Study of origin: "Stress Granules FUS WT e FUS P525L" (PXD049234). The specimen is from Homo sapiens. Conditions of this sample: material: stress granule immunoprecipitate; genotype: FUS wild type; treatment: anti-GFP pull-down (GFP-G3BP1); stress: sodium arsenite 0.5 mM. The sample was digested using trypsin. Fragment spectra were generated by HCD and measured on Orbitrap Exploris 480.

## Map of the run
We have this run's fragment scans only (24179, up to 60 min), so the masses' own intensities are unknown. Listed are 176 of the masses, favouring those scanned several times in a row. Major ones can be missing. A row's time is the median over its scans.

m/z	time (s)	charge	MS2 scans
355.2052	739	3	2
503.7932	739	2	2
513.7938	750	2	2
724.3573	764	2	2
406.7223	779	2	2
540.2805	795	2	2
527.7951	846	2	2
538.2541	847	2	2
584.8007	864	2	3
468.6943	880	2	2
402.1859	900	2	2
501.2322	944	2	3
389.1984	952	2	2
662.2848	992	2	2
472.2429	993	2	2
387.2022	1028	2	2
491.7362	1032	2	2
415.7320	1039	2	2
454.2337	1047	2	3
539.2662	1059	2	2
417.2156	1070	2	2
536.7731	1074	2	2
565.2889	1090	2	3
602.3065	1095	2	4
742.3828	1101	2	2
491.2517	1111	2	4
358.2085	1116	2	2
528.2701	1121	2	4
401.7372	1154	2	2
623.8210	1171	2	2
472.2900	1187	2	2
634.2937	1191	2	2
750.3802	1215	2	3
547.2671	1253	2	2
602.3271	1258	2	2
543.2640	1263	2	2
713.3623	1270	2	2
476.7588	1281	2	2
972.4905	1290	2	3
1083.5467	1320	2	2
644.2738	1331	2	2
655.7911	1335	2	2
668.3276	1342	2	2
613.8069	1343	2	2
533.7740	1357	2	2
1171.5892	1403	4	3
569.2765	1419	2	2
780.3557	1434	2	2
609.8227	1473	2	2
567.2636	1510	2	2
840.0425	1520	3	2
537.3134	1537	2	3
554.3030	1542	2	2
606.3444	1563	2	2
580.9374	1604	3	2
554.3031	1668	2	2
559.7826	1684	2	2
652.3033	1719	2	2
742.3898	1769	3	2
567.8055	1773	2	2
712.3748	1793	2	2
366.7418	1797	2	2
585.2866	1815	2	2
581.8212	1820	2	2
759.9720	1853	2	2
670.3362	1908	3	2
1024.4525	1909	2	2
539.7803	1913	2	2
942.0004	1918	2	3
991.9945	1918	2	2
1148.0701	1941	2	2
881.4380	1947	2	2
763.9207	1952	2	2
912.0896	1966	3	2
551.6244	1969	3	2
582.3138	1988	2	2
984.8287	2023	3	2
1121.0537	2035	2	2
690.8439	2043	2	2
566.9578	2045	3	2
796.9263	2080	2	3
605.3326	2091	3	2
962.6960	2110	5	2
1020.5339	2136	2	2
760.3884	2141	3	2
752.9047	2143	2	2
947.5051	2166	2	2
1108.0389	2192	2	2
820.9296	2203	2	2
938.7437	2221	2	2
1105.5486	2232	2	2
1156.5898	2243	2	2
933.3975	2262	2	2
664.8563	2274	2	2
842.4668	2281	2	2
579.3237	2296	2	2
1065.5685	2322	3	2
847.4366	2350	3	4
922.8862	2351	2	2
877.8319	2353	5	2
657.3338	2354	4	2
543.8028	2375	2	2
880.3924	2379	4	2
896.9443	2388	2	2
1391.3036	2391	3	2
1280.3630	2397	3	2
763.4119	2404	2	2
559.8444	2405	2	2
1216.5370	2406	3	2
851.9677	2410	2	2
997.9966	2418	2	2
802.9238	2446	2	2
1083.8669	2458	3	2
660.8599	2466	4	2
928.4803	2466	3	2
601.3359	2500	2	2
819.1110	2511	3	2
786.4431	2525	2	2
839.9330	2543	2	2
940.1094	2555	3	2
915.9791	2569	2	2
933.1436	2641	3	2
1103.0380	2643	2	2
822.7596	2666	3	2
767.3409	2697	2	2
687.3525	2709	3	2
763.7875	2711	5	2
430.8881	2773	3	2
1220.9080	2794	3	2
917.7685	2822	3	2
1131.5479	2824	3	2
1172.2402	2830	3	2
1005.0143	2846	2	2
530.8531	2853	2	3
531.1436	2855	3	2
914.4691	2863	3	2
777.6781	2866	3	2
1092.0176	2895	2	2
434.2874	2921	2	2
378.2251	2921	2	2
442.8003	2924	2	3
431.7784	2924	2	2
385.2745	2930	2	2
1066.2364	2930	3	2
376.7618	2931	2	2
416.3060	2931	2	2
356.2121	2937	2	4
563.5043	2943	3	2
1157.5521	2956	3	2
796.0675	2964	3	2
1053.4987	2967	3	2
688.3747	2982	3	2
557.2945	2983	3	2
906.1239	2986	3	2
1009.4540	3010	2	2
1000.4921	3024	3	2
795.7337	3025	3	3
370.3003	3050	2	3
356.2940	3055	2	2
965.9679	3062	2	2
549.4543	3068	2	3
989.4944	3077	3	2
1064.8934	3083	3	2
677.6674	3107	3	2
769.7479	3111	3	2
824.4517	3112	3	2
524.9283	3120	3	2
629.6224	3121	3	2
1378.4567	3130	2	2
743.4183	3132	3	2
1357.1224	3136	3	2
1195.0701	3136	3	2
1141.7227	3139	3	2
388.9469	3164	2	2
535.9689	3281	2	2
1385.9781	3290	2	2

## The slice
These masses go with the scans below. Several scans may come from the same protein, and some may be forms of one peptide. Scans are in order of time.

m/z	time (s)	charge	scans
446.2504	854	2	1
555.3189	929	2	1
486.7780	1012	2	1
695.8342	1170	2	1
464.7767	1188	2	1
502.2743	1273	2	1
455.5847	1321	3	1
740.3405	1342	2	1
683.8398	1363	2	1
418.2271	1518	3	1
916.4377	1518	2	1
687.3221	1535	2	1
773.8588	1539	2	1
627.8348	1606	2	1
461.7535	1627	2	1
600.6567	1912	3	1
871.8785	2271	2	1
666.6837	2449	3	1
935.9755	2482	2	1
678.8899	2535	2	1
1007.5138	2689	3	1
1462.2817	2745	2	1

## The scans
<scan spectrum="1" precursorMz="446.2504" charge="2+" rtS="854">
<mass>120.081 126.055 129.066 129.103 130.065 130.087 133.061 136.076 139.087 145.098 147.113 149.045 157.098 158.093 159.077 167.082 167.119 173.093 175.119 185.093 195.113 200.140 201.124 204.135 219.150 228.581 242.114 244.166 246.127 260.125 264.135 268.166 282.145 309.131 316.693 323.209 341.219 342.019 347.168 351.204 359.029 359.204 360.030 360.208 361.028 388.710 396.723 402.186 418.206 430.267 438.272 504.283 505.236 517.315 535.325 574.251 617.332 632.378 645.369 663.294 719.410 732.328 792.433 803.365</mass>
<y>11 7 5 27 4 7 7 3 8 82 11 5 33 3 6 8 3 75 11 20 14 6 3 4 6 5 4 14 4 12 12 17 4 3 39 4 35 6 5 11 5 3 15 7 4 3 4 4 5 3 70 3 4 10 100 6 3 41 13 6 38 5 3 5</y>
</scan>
Peak annotations:
y1: 147.113
y2: 244.166
y3: 341.219
y4: 438.272
y5: 535.325
y5 2+: 268.166
y6: 632.378
y6 2+: 316.693
y7: 719.410
y7 2+: 360.208
b2: 173.093
b3: 260.125
y1-H2O: 129.103
y1-NH3: 130.087
y3-H2O: 323.209
y7-H2O 2+: 351.204
b3-H2O: 242.114
a2: 145.098
SP-CO internal: 157.098
AS internal: 159.077
SP-H2O internal: 167.082
PP-CO internal: 167.119
SP internal: 185.093
PP internal: 195.113
SPP-H2O internal: 264.135
SPP internal: 282.145
Proposed peptides:
  TASPPPPPK: near certain, 99%
Protein: Serine/arginine repetitive matrix protein 1 (SRRM1, Q8IYB3)

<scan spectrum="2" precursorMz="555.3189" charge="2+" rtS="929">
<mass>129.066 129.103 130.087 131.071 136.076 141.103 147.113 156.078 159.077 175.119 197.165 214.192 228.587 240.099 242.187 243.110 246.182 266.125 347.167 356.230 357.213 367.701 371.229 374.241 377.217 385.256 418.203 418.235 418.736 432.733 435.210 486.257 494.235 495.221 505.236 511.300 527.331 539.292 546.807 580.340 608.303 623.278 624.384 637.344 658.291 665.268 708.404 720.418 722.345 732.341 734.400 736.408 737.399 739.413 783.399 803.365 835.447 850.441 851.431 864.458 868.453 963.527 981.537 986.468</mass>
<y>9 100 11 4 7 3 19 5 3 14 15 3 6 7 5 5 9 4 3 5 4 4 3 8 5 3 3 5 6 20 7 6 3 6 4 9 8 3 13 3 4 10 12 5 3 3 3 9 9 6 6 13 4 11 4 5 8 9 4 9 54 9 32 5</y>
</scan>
Peak annotations:
y1: 147.113
y2: 246.182
y3: 374.241
y4: 511.300
y5: 624.384
y6: 739.413
y7: 868.453
y8: 981.537
b2: 242.187
b3: 371.229
b4: 486.257
b6: 736.408
b7: 864.458
b7 2+: 432.733
b8: 963.527
y1-H2O: 129.103
y1-NH3: 130.087
y3-H2O: 356.230
y3-NH3: 357.213
y7-H2O: 850.441
y7-NH3: 851.431
a2: 214.192
a6: 708.404
parent-NH3 2+: 546.807
HQ internal: 266.125
DLHQ internal: 494.235
EDLH internal: 495.221
Proposed peptides:
  KIEDLHQVK: near certain, 99%
Protein: Centrosomal protein of 152 kDa (CEP152, O94986)

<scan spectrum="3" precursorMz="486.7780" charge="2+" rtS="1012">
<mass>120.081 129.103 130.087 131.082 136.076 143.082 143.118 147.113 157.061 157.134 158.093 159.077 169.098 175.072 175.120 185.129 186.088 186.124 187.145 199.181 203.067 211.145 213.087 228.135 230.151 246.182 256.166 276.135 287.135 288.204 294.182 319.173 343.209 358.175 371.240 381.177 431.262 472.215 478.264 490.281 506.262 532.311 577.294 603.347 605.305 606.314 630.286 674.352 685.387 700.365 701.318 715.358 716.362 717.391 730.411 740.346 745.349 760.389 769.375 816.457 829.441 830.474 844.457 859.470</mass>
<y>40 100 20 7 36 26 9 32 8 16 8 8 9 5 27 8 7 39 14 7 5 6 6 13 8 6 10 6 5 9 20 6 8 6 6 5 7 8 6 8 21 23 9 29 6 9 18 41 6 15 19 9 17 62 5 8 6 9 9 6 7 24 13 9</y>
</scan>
Peak annotations:
y1: 147.113
y2: 246.182
y4: 431.262
y5: 532.311
y6: 603.347
y7: 717.391
y8: 830.474
b2: 143.082
b3: 256.166
y1-H2O: 129.103
y1-NH3: 130.087
y7-NH3: 700.365
parent-NH3 2+: 478.264
NAT internal: 287.135
ATNA internal: 358.175
Proposed peptides:
  AALNATNAVK: near certain, 99%
Protein: Spindle and centriole-associated protein 1 (SPICE1, Q8N0Z3)

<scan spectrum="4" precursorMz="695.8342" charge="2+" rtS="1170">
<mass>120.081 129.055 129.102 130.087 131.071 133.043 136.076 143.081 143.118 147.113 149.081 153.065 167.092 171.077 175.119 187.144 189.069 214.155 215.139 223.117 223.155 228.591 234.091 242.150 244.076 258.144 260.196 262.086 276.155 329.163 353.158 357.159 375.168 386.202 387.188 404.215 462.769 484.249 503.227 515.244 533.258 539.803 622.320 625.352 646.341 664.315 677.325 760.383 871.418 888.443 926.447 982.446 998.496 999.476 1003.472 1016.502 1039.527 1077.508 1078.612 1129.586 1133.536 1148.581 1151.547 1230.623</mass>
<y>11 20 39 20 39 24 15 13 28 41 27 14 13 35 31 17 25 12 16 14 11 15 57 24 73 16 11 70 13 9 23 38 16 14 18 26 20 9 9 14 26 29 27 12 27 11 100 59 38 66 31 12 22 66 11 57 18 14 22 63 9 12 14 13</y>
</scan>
Peak annotations:
y1: 147.113
y2: 276.155
y3: 404.215
y4: 533.258
y5: 646.341
y6: 760.383
y7: 888.443
y8: 1016.502
y9: 1129.586
y10: 1230.623
b2: 262.086
b3: 375.168
b4: 503.227
y1-H2O: 129.102
y1-NH3: 130.087
y2-H2O: 258.144
y3-H2O: 386.202
y3-NH3: 387.188
y4-H2O: 515.244
y7-NH3: 871.418
y8-H2O: 998.496
y8-NH3: 999.476
b2-H2O: 244.076
b3-H2O: 357.159
a1: 133.043
a2: 234.091
TI-CO internal: 187.144
IQ-CO internal: 214.155
TI internal: 215.139
IQ internal: 242.150
IQQN internal: 484.249
Proposed peptides:
  C(+57.02)TIQQNLEQEK: near certain, 99%
Protein: Centrosomal protein of 152 kDa (CEP152, O94986)

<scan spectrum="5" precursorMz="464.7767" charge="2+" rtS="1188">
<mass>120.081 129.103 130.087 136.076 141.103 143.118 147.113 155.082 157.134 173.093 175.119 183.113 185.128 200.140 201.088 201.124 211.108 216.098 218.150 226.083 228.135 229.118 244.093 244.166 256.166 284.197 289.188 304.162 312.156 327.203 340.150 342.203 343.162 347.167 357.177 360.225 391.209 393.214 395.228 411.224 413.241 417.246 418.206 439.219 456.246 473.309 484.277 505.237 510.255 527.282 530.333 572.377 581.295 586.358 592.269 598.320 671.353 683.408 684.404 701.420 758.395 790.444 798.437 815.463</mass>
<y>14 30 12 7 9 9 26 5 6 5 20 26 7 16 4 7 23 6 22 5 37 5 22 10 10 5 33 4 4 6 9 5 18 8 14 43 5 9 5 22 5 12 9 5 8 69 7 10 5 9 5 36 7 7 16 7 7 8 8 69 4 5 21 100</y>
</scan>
Peak annotations:
y1: 147.113
y2: 218.150
y3: 289.188
y4: 360.225
y5: 473.309
y6: 572.377
y7: 701.420
y8: 815.463
b2: 228.135
b3: 357.177
b4: 456.246
y1-H2O: 129.103
y1-NH3: 130.087
y2-NH3: 201.124
y7-H2O: 683.408
y8-NH3: 798.437
b2-NH3: 211.108
b3-NH3: 340.150
b4-NH3: 439.219
a2: 200.140
LA-CO internal: 157.134
LA internal: 185.128
NE-CO internal: 216.098
NE-H2O internal: 226.083
EV internal: 229.118
NE internal: 244.093
LAA internal: 256.166
VLA internal: 284.197
LAAA internal: 327.203
EVL internal: 342.203
NEV internal: 343.162
EVLA internal: 413.241
Proposed peptides:
  INEVLAAAK: near certain, 99%
Protein: Centrosomal protein of 152 kDa (CEP152, O94986)

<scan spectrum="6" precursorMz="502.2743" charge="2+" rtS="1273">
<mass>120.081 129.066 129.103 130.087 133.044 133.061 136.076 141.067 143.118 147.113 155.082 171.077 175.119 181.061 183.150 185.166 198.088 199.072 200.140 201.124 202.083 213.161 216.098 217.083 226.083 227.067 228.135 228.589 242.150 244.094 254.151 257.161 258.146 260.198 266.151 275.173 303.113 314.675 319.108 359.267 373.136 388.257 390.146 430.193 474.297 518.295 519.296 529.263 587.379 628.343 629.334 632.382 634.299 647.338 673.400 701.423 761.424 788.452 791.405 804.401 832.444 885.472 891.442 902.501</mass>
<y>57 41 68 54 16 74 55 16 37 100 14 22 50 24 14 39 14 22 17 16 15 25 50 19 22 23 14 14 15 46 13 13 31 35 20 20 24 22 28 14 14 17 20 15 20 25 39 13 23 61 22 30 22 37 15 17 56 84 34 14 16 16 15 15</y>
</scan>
Peak annotations:
y1: 147.113
y2: 260.198
y3: 359.267
y4: 474.297
y5: 587.379
y6: 701.423
y7: 788.452
y8: 902.501
b2: 216.098
y1-H2O: 129.103
y1-NH3: 130.087
y8-NH3: 885.472
b2-H2O: 198.088
b2-NH3: 199.072
SNLD internal: 430.193
Proposed peptides:
  TNSNLDVLK: near certain, 99%
Protein: Spindle and centriole-associated protein 1 (SPICE1, Q8N0Z3)

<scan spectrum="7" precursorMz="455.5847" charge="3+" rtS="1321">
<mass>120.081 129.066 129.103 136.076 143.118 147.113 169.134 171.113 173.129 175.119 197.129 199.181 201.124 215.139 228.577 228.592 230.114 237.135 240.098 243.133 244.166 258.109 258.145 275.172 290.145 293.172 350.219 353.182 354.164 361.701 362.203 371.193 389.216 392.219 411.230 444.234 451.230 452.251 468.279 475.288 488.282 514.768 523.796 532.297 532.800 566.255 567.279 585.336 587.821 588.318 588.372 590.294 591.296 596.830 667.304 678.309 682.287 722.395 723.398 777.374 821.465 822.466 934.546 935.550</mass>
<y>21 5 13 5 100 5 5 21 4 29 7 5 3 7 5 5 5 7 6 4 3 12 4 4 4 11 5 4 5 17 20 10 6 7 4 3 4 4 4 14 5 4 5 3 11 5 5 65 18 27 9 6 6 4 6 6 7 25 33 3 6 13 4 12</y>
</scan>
Peak annotations:
y1: 147.113
y2: 275.172
y4: 475.288
y5: 588.372
b5: 678.309
b6: 777.374
y1-H2O: 129.103
y2-NH3: 258.145
immonium Y: 136.076
Proposed peptides:
  KYEEQVLSLQK: very likely, 90%
Protein: Centrosomal protein of 152 kDa (CEP152, O94986)
Probable second peptide in the scan: AVQELVHPVVDR [z=3] - b2 171.113, y1 175.119, y2 290.145, y3 389.216, y4 488.282, y5 585.336, y6 722.395, y7 821.465, y8 934.546

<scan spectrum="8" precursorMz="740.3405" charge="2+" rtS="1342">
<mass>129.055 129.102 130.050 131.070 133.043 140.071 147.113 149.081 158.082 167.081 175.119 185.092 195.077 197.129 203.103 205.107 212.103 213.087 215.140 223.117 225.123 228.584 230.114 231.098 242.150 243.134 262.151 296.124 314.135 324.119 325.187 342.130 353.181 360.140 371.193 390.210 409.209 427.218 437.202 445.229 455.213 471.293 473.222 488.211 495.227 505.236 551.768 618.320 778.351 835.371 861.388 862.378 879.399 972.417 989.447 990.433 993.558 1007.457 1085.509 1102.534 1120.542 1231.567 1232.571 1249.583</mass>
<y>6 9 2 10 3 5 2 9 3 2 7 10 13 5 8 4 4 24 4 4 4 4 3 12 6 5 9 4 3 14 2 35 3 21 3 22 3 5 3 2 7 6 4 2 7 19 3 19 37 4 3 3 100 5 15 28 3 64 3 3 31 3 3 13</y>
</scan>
Peak annotations:
y1: 175.119
y2: 262.151
y3: 390.210
y4: 505.236
y5: 618.320
y6: 778.351
y7: 879.399
y8: 1007.457
y9: 1120.542
y10: 1249.583
b2: 231.098
b3: 360.140
b4: 473.222
y4-NH3: 488.211
y7-H2O: 861.388
y8-H2O: 989.447
y8-NH3: 990.433
y8-H2O 2+: 495.227
y9-H2O: 1102.534
y9-H2O 2+: 551.768
y10-H2O: 1231.567
b2-H2O: 213.087
b3-H2O: 342.130
b4-H2O: 455.213
a2: 203.103
a4: 445.229
QT-H2O internal: 212.103
EL-CO internal: 215.140
EL-H2O internal: 225.123
QT internal: 230.114
LQ internal: 242.150
EL internal: 243.134
ELQ-H2O internal: 353.181
ELQ internal: 371.193
immonium C(cam): 133.043
y10-H2O iso1: 1232.571
Proposed peptides:
  ETELQTC(+57.02)LDQSR: near certain, 99%
Protein: Centrosomal protein of 152 kDa (CEP152, O94986)

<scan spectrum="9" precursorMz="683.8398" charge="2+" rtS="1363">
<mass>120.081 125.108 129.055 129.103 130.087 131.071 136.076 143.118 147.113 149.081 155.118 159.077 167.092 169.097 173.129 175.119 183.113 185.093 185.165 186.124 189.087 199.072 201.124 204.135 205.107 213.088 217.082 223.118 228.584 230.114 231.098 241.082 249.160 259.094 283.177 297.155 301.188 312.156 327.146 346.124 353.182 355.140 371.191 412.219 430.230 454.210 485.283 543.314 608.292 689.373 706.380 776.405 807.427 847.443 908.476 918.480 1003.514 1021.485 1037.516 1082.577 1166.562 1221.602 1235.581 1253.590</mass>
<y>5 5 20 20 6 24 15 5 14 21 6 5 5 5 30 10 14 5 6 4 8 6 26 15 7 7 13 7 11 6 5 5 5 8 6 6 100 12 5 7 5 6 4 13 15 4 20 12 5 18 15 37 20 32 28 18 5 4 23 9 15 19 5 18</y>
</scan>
Peak annotations:
y1: 147.113
y2: 204.135
y3: 301.188
y4: 430.230
y5: 543.314
y6: 706.380
y7: 807.427
y8: 908.476
y9: 1037.516
y10: 1166.562
y11: 1253.590
b2: 201.124
y1-H2O: 129.103
y1-NH3: 130.087
y2-H2O: 186.124
y3-H2O: 283.177
y4-H2O: 412.219
y11-H2O: 1235.581
b2-H2O: 183.113
b3-H2O: 312.156
a2: 173.129
SE-CO internal: 189.087
SE-H2O internal: 199.072
ET-H2O internal: 213.088
SE internal: 217.082
ET internal: 231.098
EE-H2O internal: 241.082
EE internal: 259.094
SEE internal: 346.124
immonium Y: 136.076
Proposed peptides:
  LSEETTYLEPGK: near certain, 99%
Protein: Centrosomal protein of 152 kDa (CEP152, O94986)

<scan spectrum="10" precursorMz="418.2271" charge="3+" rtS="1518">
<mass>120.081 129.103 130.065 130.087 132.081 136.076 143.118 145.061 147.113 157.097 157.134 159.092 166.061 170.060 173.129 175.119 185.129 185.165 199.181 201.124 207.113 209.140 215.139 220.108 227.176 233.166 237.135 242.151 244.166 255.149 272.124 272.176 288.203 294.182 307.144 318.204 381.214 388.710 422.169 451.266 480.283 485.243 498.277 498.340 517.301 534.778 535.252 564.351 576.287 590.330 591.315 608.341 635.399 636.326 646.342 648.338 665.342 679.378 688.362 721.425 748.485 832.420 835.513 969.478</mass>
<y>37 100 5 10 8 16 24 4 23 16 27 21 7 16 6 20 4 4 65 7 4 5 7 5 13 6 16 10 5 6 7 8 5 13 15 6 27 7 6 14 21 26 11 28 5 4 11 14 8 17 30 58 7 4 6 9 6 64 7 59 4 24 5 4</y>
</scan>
Peak annotations:
y1: 147.113
y4: 517.301
y5: 646.342
y6: 832.420
y7: 969.478
y7 2+: 485.243
y8 2+: 534.778
y9 2+: 591.315
b2: 185.129
y1-H2O: 129.103
y1-NH3: 130.087
a2: 157.134
immonium W: 159.092
Proposed peptides:
  ALVHWELQEK: near certain, 99%
Protein: Spindle and centriole-associated protein 1 (SPICE1, Q8N0Z3)

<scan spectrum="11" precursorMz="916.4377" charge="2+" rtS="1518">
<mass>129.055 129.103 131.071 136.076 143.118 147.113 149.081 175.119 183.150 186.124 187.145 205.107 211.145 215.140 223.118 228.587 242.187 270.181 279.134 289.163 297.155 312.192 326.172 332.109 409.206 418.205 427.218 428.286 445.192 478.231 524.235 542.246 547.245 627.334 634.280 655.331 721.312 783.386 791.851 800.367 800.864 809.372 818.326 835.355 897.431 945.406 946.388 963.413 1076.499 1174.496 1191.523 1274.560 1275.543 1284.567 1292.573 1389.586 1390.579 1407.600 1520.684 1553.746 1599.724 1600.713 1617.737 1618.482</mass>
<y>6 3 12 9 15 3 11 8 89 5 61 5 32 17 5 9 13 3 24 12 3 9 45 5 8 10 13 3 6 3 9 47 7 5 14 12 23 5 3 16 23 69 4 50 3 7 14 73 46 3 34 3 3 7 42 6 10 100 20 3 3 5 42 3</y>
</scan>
Peak annotations:
y1: 175.119
y2: 289.163
y3: 418.205
y4: 547.245
y5: 634.280
y6: 721.312
y7: 835.355
y8: 963.413
y9: 1076.499
y10: 1191.523
y11: 1292.573
y12: 1407.600
y13: 1520.684
y14: 1617.737
y14 2+: 809.372
b2: 215.140
b3: 312.192
y7-NH3: 818.326
y8-H2O: 945.406
y8-NH3: 946.388
y10-NH3: 1174.496
y11-H2O: 1274.560
y11-NH3: 1275.543
y12-H2O: 1389.586
y12-NH3: 1390.579
y14-H2O: 1599.724
y14-NH3: 1600.713
y14-H2O 2+: 800.367
y14-NH3 2+: 800.864
a2: 187.145
LP-CO internal: 183.150
LP internal: 211.145
PID internal: 326.172
DTD internal: 332.109
PIDT internal: 427.218
IDTD internal: 445.192
PIDTD internal: 542.246
PIDTDI internal: 655.331
Proposed peptides:
  TLPIDTDIQNSSEENR: near certain, 99%
Protein: Spindle and centriole-associated protein 1 (SPICE1, Q8N0Z3)

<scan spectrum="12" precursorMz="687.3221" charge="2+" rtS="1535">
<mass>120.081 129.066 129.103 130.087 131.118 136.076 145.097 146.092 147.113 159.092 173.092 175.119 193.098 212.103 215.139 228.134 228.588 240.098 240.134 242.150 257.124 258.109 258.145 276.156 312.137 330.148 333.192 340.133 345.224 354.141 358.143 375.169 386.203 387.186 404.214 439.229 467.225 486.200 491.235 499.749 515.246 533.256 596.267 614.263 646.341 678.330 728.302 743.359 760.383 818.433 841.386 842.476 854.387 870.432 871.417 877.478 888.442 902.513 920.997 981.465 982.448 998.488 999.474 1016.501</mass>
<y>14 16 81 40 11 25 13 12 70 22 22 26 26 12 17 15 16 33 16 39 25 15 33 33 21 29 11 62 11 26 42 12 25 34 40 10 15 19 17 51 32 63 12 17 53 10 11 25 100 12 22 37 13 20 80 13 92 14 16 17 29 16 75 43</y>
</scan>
Compared with scan 4, this peptide measures about 17.02 Da lighter. Recurring here: scan 4's y1, y2, y3, y4, y5, y6, y7 and y8. Shifted by that mass: scan 4's b3 to 358.143, b4 to 486.200.
Peak annotations:
y1: 147.113
y2: 276.156
y3: 404.214
y4: 533.256
y5: 646.341
y6: 760.383
y7: 888.442
y8: 1016.501
b3: 358.143
b4: 486.200
b5: 614.263
b6: 728.302
b7: 841.386
y1-H2O: 129.103
y1-NH3: 130.087
y2-H2O: 258.145
y3-H2O: 386.203
y3-NH3: 387.186
y4-H2O: 515.246
y6-NH3: 743.359
y7-H2O: 870.432
y7-NH3: 871.417
y8-H2O: 998.488
y8-NH3: 999.474
y8-H2O 2+: 499.749
b3-H2O: 340.133
a3: 330.148
TI internal: 215.139
NL internal: 228.134
EQ-H2O internal: 240.098
IQ internal: 242.150
QQ internal: 257.124
EQ internal: 258.109
Proposed peptides:
  C(+39.99)TIQQNLEQEK: likely, 70%
Protein: Centrosomal protein of 152 kDa (CEP152, O94986), if the peptide is right

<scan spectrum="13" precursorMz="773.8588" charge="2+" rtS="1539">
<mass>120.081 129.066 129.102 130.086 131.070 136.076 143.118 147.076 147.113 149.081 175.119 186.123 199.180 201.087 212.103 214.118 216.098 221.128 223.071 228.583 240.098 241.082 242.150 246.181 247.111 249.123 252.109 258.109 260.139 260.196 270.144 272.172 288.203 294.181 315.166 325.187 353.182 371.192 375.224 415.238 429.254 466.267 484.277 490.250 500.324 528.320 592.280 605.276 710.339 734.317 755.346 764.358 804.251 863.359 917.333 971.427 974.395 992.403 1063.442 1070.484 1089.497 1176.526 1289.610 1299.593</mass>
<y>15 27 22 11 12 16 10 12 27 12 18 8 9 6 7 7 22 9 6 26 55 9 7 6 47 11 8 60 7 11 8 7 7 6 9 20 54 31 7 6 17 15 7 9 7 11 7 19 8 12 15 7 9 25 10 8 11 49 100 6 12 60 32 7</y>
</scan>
Peak annotations:
y1: 147.113
y2: 260.196
y3: 375.224
y4: 490.250
y5: 605.276
y6: 734.317
y7: 863.359
y8: 992.403
y9: 1063.442
y10: 1176.526
y11: 1289.610
b2: 258.109
b3: 371.192
b4: 484.277
y1-H2O: 129.102
y1-NH3: 130.086
y8-H2O: 974.395
b2-H2O: 240.098
b2-NH3: 241.082
b3-H2O: 353.182
b4-H2O: 466.267
AE internal: 201.087
QL internal: 242.150
Proposed peptides:
  EQLLAEEEDDDLK: near certain, 99%
Protein: Leucine-rich repeat and calponin homology domain-containing protein 2 (LRCH2, Q5VUJ6)

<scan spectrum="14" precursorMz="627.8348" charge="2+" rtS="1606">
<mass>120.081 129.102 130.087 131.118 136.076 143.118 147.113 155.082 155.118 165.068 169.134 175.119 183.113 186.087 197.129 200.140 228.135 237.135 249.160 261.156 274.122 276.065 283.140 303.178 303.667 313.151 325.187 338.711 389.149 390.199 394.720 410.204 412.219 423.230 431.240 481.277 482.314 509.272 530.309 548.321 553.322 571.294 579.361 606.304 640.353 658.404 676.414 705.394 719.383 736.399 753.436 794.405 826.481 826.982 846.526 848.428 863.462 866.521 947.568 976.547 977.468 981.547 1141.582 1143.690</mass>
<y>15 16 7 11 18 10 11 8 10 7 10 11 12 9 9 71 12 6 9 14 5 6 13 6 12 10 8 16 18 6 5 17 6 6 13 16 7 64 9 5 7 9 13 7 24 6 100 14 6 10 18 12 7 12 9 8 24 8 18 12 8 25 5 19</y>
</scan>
Peak annotations:
y1: 175.119
y2: 303.178
y4: 553.322
y5: 640.353
y6: 753.436
y7: 866.521
y8: 981.547
y9: 1141.582
y9 2+: 571.294
b2: 274.122
b3: 389.149
Proposed peptides:
  LC(+57.02)DLLSHLQR: near certain, 99%
Protein: Caspase recruitment domain-containing protein 19 (CARD19, Q96LW7)
Probable second peptide in the scan: NLPPSGAVPVTGIPPHVVK [z=3] - y1 147.113, b2 228.135, b3 325.187, b5 509.272, y5 579.361, y6 676.414, b8 736.399, y8 846.526, y9 947.568, y11 1143.690

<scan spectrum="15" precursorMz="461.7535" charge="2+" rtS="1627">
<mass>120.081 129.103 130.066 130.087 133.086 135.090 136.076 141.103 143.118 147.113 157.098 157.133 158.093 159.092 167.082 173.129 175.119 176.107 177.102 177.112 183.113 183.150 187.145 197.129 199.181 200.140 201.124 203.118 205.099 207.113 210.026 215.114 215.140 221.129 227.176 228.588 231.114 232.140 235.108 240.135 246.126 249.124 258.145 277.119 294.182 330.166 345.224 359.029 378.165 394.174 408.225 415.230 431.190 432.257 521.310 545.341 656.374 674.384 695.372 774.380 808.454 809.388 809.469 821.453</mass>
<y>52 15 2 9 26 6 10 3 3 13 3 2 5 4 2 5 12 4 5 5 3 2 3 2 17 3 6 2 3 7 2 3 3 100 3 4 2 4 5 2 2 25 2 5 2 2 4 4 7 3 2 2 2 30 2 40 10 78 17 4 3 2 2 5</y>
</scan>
Peak annotations:
y1: 175.119
y2: 232.140
y3: 345.224
y4: 432.257
y5: 545.341
y6: 674.384
y7: 821.453
b2: 249.124
b3: 378.165
y1-NH3: 158.093
y2-NH3: 215.114
y4-NH3: 415.230
y6-H2O: 656.374
b2-H2O: 231.114
a2: 221.129
IS-CO internal: 173.129
IS-H2O internal: 183.113
IS internal: 201.124
SIG-H2O internal: 240.135
SIG internal: 258.145
FE internal: 277.119
EIS internal: 330.166
immonium F: 120.081
Proposed peptides:
  TFEISIGR: near certain, 99%
Protein: Centrosomal protein POC5 (POC5, Q8NA72)

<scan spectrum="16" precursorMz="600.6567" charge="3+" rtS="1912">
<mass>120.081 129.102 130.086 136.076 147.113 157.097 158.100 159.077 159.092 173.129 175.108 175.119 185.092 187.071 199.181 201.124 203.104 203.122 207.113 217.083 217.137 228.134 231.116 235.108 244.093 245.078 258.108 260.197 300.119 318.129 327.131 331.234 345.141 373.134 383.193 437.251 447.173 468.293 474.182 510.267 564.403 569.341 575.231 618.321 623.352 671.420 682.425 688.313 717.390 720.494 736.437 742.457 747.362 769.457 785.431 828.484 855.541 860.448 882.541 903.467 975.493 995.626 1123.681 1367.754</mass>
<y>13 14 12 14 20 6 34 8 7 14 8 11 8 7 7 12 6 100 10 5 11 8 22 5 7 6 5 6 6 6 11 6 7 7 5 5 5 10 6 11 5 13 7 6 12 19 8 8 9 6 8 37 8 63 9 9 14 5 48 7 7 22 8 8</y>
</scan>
Peak annotations:
y1: 147.113
y2: 260.197
y3: 331.234
y4: 468.293
y5: 569.341
y6: 682.425
y7: 769.457
y8: 882.541
y9: 995.626
y10: 1123.681
y12: 1367.754
y14 2+: 785.431
b2: 231.116
y1-H2O: 129.102
y1-NH3: 130.086
a2: 203.122
VT-CO internal: 173.129
TT-CO internal: 175.108
TT-H2O internal: 185.092
VT internal: 201.124
TT internal: 203.104
TD internal: 217.083
DE internal: 245.078
EQ internal: 258.108
TTD-H2O internal: 300.119
TTD internal: 318.129
DEQ internal: 373.134
TTDE internal: 447.173
TDEQ internal: 474.182
Proposed peptides:
  MVTTDEQLISLTHAIK: near certain, 99%
Protein: Spindle and centriole-associated protein 1 (SPICE1, Q8N0Z3)

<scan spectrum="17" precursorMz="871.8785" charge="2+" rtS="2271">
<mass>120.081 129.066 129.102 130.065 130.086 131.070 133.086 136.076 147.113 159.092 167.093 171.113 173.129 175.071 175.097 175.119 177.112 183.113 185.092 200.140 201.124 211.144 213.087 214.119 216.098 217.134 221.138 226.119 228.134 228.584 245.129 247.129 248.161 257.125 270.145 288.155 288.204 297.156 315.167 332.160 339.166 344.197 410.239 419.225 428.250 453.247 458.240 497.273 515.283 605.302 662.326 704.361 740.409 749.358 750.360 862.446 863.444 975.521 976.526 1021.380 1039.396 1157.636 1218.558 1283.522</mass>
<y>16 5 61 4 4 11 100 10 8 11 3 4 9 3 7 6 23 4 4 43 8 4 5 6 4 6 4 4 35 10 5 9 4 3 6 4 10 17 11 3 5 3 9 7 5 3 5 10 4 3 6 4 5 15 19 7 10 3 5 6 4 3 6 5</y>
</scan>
Peak annotations:
y2: 247.129
y6: 704.361
b2: 175.071
b10: 1039.396
b12: 1283.522
b10-H2O: 1021.380
immonium F: 120.081
Proposed peptides:
  SSQQDSGFDSPFVNLD: toss-up, 50%
Protein: Centrosomal protein of 152 kDa (CEP152, O94986), if the peptide is right

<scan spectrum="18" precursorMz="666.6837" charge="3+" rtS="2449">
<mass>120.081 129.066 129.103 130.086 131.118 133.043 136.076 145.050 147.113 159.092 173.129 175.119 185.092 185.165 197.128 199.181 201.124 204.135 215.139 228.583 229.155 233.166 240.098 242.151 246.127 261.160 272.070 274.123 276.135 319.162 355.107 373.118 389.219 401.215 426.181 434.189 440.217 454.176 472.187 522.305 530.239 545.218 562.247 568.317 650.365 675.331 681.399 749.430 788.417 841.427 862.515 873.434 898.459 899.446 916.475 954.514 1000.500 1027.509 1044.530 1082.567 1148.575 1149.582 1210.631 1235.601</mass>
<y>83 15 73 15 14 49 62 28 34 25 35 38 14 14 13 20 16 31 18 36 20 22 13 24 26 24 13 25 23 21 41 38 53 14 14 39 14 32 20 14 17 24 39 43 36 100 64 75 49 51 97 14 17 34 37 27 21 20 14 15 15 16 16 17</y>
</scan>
Peak annotations:
y1: 147.113
y2: 204.135
y3: 319.162
y4: 434.189
y5: 562.247
y6: 675.331
y7: 788.417
y8: 916.475
y9: 1044.530
b4: 568.317
b5: 681.399
b6: 841.427
b7: 954.514
b8: 1082.567
b9: 1210.631
y1-H2O: 129.103
y1-NH3: 130.086
y5-NH3: 545.218
y8-H2O: 898.459
y8-NH3: 899.446
y9-NH3: 1027.509
YYL internal: 440.217
C(+57.02)LQQ internal: 530.239
immonium C(cam): 133.043
immonium Y: 136.076
Proposed peptides:
  KYYLIC(+57.02)LQQILQDDGK: near certain, 99%
Protein: Centrosomal protein of 152 kDa (CEP152, O94986)

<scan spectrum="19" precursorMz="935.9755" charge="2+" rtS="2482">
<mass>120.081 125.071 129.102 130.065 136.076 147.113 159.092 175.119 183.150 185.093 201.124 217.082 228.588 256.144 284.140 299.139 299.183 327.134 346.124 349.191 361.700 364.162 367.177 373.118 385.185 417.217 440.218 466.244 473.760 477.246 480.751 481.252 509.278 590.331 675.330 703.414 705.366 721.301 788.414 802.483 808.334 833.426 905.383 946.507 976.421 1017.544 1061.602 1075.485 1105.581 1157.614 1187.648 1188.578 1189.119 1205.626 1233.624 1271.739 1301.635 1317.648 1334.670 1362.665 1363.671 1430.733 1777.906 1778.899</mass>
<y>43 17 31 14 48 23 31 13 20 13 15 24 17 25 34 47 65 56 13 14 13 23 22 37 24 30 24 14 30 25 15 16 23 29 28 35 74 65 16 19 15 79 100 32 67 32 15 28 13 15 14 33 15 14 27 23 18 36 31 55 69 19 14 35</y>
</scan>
Peak annotations:
y1: 147.113
y6: 675.330
y7: 788.414
y10: 1157.614
y11: 1317.648
y12: 1430.733
b2: 327.134
b3: 440.218
y1-H2O: 129.102
a2: 299.139
immonium Y: 136.076
Proposed peptides:
  YYLIC(+57.02)LQQILQDDGK at M+1: very likely, 90%
Protein: Centrosomal protein of 152 kDa (CEP152, O94986)

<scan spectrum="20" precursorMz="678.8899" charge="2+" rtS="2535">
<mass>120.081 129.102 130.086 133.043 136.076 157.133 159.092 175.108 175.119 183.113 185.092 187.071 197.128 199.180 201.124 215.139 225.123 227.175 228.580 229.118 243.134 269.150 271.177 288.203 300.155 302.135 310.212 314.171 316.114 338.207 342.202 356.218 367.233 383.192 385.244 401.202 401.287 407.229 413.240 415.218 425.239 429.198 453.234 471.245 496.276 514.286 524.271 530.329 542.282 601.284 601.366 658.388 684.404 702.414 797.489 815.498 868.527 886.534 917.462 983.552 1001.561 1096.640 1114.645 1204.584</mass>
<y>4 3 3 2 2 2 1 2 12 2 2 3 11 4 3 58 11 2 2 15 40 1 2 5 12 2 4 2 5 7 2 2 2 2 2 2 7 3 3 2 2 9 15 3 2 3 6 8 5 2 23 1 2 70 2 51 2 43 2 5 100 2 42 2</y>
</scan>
Peak annotations:
y1: 175.119
y2: 288.203
y3: 401.287
y4: 530.329
y5: 601.366
y6: 702.414
y7: 815.498
y8: 886.534
y9: 1001.561
y10: 1114.645
b2: 243.134
b3: 356.218
b4: 471.245
b5: 542.282
y2-NH3: 271.177
y6-H2O: 684.404
y7-H2O: 797.489
y8-H2O: 868.527
y9-H2O: 983.552
y10-H2O: 1096.640
b2-H2O: 225.123
b3-H2O: 338.207
b4-H2O: 453.234
b5-H2O: 524.271
a2: 215.139
a5: 514.286
DA internal: 187.071
LI-CO internal: 199.180
ID-CO internal: 201.124
LI internal: 227.175
ID internal: 229.118
IDA internal: 300.155
TAE internal: 302.135
AEI internal: 314.171
LID internal: 342.202
DALT internal: 401.202
LIDA internal: 413.240
LTAE internal: 415.218
Proposed peptides:
  ELIDALTAEILR: near certain, 99%
Protein: Spindle and centriole-associated protein 1 (SPICE1, Q8N0Z3)

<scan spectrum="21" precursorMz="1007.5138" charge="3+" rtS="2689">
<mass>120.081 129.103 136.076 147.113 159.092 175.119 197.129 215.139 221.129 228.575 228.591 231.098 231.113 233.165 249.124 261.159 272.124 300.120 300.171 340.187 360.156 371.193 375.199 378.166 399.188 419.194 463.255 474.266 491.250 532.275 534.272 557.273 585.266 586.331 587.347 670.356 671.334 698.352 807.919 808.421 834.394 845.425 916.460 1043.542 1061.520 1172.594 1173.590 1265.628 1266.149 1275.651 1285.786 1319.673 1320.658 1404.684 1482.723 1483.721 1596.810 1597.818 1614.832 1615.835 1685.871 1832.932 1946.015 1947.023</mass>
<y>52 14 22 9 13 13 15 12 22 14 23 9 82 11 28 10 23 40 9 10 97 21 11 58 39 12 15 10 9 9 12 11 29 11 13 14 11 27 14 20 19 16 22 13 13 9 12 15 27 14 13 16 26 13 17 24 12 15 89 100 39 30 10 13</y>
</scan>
Peak annotations:
y1: 147.113
y4: 534.272
y5: 671.334
y6: 834.394
y8: 1061.520
y10: 1275.651
y11: 1404.684
y13: 1614.832
y13 2+: 807.919
y14: 1685.871
y15: 1832.932
y16: 1946.015
y19 2+: 1173.590
b2: 249.124
b3: 378.166
b4: 491.250
y1-H2O: 129.103
y13-H2O: 1596.810
y13-NH3: 1597.818
b2-H2O: 231.113
b3-H2O: 360.156
a2: 221.129
a4: 463.255
TL-H2O internal: 197.129
TL internal: 215.139
TE internal: 231.098
LF-CO internal: 233.165
LF internal: 261.159
PSD internal: 300.120
WL internal: 300.171
EIP internal: 340.187
PSDV internal: 399.188
PSDVW internal: 585.266
PSDVWL internal: 698.352
immonium F: 120.081
immonium Y: 136.076
immonium W: 159.092
y13 2+ iso1: 808.421
y13 iso1: 1615.835
y16 iso1: 1947.023
Proposed peptides:
  FTEIPSDVWLFAPLETLNLYHNC(+57.02)IK: near certain, 99%
Protein: Leucine-rich repeat and calponin homology domain-containing protein 2 (LRCH2, Q5VUJ6)

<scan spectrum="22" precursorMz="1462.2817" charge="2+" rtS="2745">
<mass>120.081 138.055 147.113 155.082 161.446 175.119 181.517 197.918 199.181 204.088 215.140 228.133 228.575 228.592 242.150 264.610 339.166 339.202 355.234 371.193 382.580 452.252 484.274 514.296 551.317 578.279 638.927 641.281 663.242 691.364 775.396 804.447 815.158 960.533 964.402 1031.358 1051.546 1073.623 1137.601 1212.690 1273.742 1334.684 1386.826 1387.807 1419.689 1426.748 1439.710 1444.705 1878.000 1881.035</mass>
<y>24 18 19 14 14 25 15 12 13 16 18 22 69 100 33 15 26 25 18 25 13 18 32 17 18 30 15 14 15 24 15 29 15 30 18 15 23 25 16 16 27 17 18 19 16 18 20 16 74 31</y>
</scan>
Peak annotations:
y1: 147.113
y5: 578.279
y6: 691.364
y7: 804.447
y9: 960.533
y10: 1073.623
y12: 1273.742
y13: 1386.826
b2: 242.150
b3: 355.234
b4: 484.274
b8: 1051.546
QLE internal: 371.193
Proposed peptides:
  IQLEIYQYEEDILTVLGVLLSDTQK: near certain, 99%
Protein: Centrosomal protein of 152 kDa (CEP152, O94986)

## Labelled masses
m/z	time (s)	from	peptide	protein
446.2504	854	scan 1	TASPPPPPK	SRRM1
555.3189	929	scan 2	KIEDLHQVK	CEP152
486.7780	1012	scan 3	AALNATNAVK	SPICE1
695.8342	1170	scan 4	C(+57.02)TIQQNLEQEK	CEP152
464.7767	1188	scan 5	INEVLAAAK	CEP152
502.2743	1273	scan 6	TNSNLDVLK	SPICE1
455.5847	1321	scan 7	KYEEQVLSLQK	CEP152
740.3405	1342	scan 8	ETELQTC(+57.02)LDQSR	CEP152
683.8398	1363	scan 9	LSEETTYLEPGK	CEP152
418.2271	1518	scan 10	ALVHWELQEK	SPICE1
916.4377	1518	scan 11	TLPIDTDIQNSSEENR	SPICE1
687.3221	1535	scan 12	C(+39.99)TIQQNLEQEK (uncertain)	CEP152, if the peptide is right
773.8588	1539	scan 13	EQLLAEEEDDDLK	LRCH2
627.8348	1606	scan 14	LC(+57.02)DLLSHLQR	CARD19
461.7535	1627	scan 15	TFEISIGR	POC5
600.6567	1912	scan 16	MVTTDEQLISLTHAIK	SPICE1
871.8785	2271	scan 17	SSQQDSGFDSPFVNLD (uncertain)	CEP152, if the peptide is right
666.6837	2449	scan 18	KYYLIC(+57.02)LQQILQDDGK	CEP152
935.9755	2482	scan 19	YYLIC(+57.02)LQQILQDDGK at M+1	CEP152
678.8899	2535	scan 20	ELIDALTAEILR	SPICE1
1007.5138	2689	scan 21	FTEIPSDVWLFAPLETLNLYHNC(+57.02)IK	LRCH2
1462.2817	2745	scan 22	IQLEIYQYEEDILTVLGVLLSDTQK	CEP152

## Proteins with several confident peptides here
- Scans 2, 4, 5, 7, 8, 9, 18, 19 and 22: 9 peptides of Centrosomal protein of 152 kDa (CEP152, O94986). These scans cover residues 369-379, 577-585, 818-828, 990-998, 1013-1024, 1035-1059, 1313-1328 and 1640-1651 of its 1710 residues. Scans 12 and 17 may belong here too.
- Scans 3, 6, 10, 11, 16 and 20: 6 peptides of Spindle and centriole-associated protein 1 (SPICE1, Q8N0Z3). These scans cover residues 62-71, 251-260, 327-335, 409-420, 436-451 and 583-598 of its 855 residues.
- Scans 13 and 21: 2 peptides of Leucine-rich repeat and calponin homology domain-containing protein 2 (LRCH2, Q5VUJ6). These scans cover residues 123-147 and 456-468 of its 765 residues.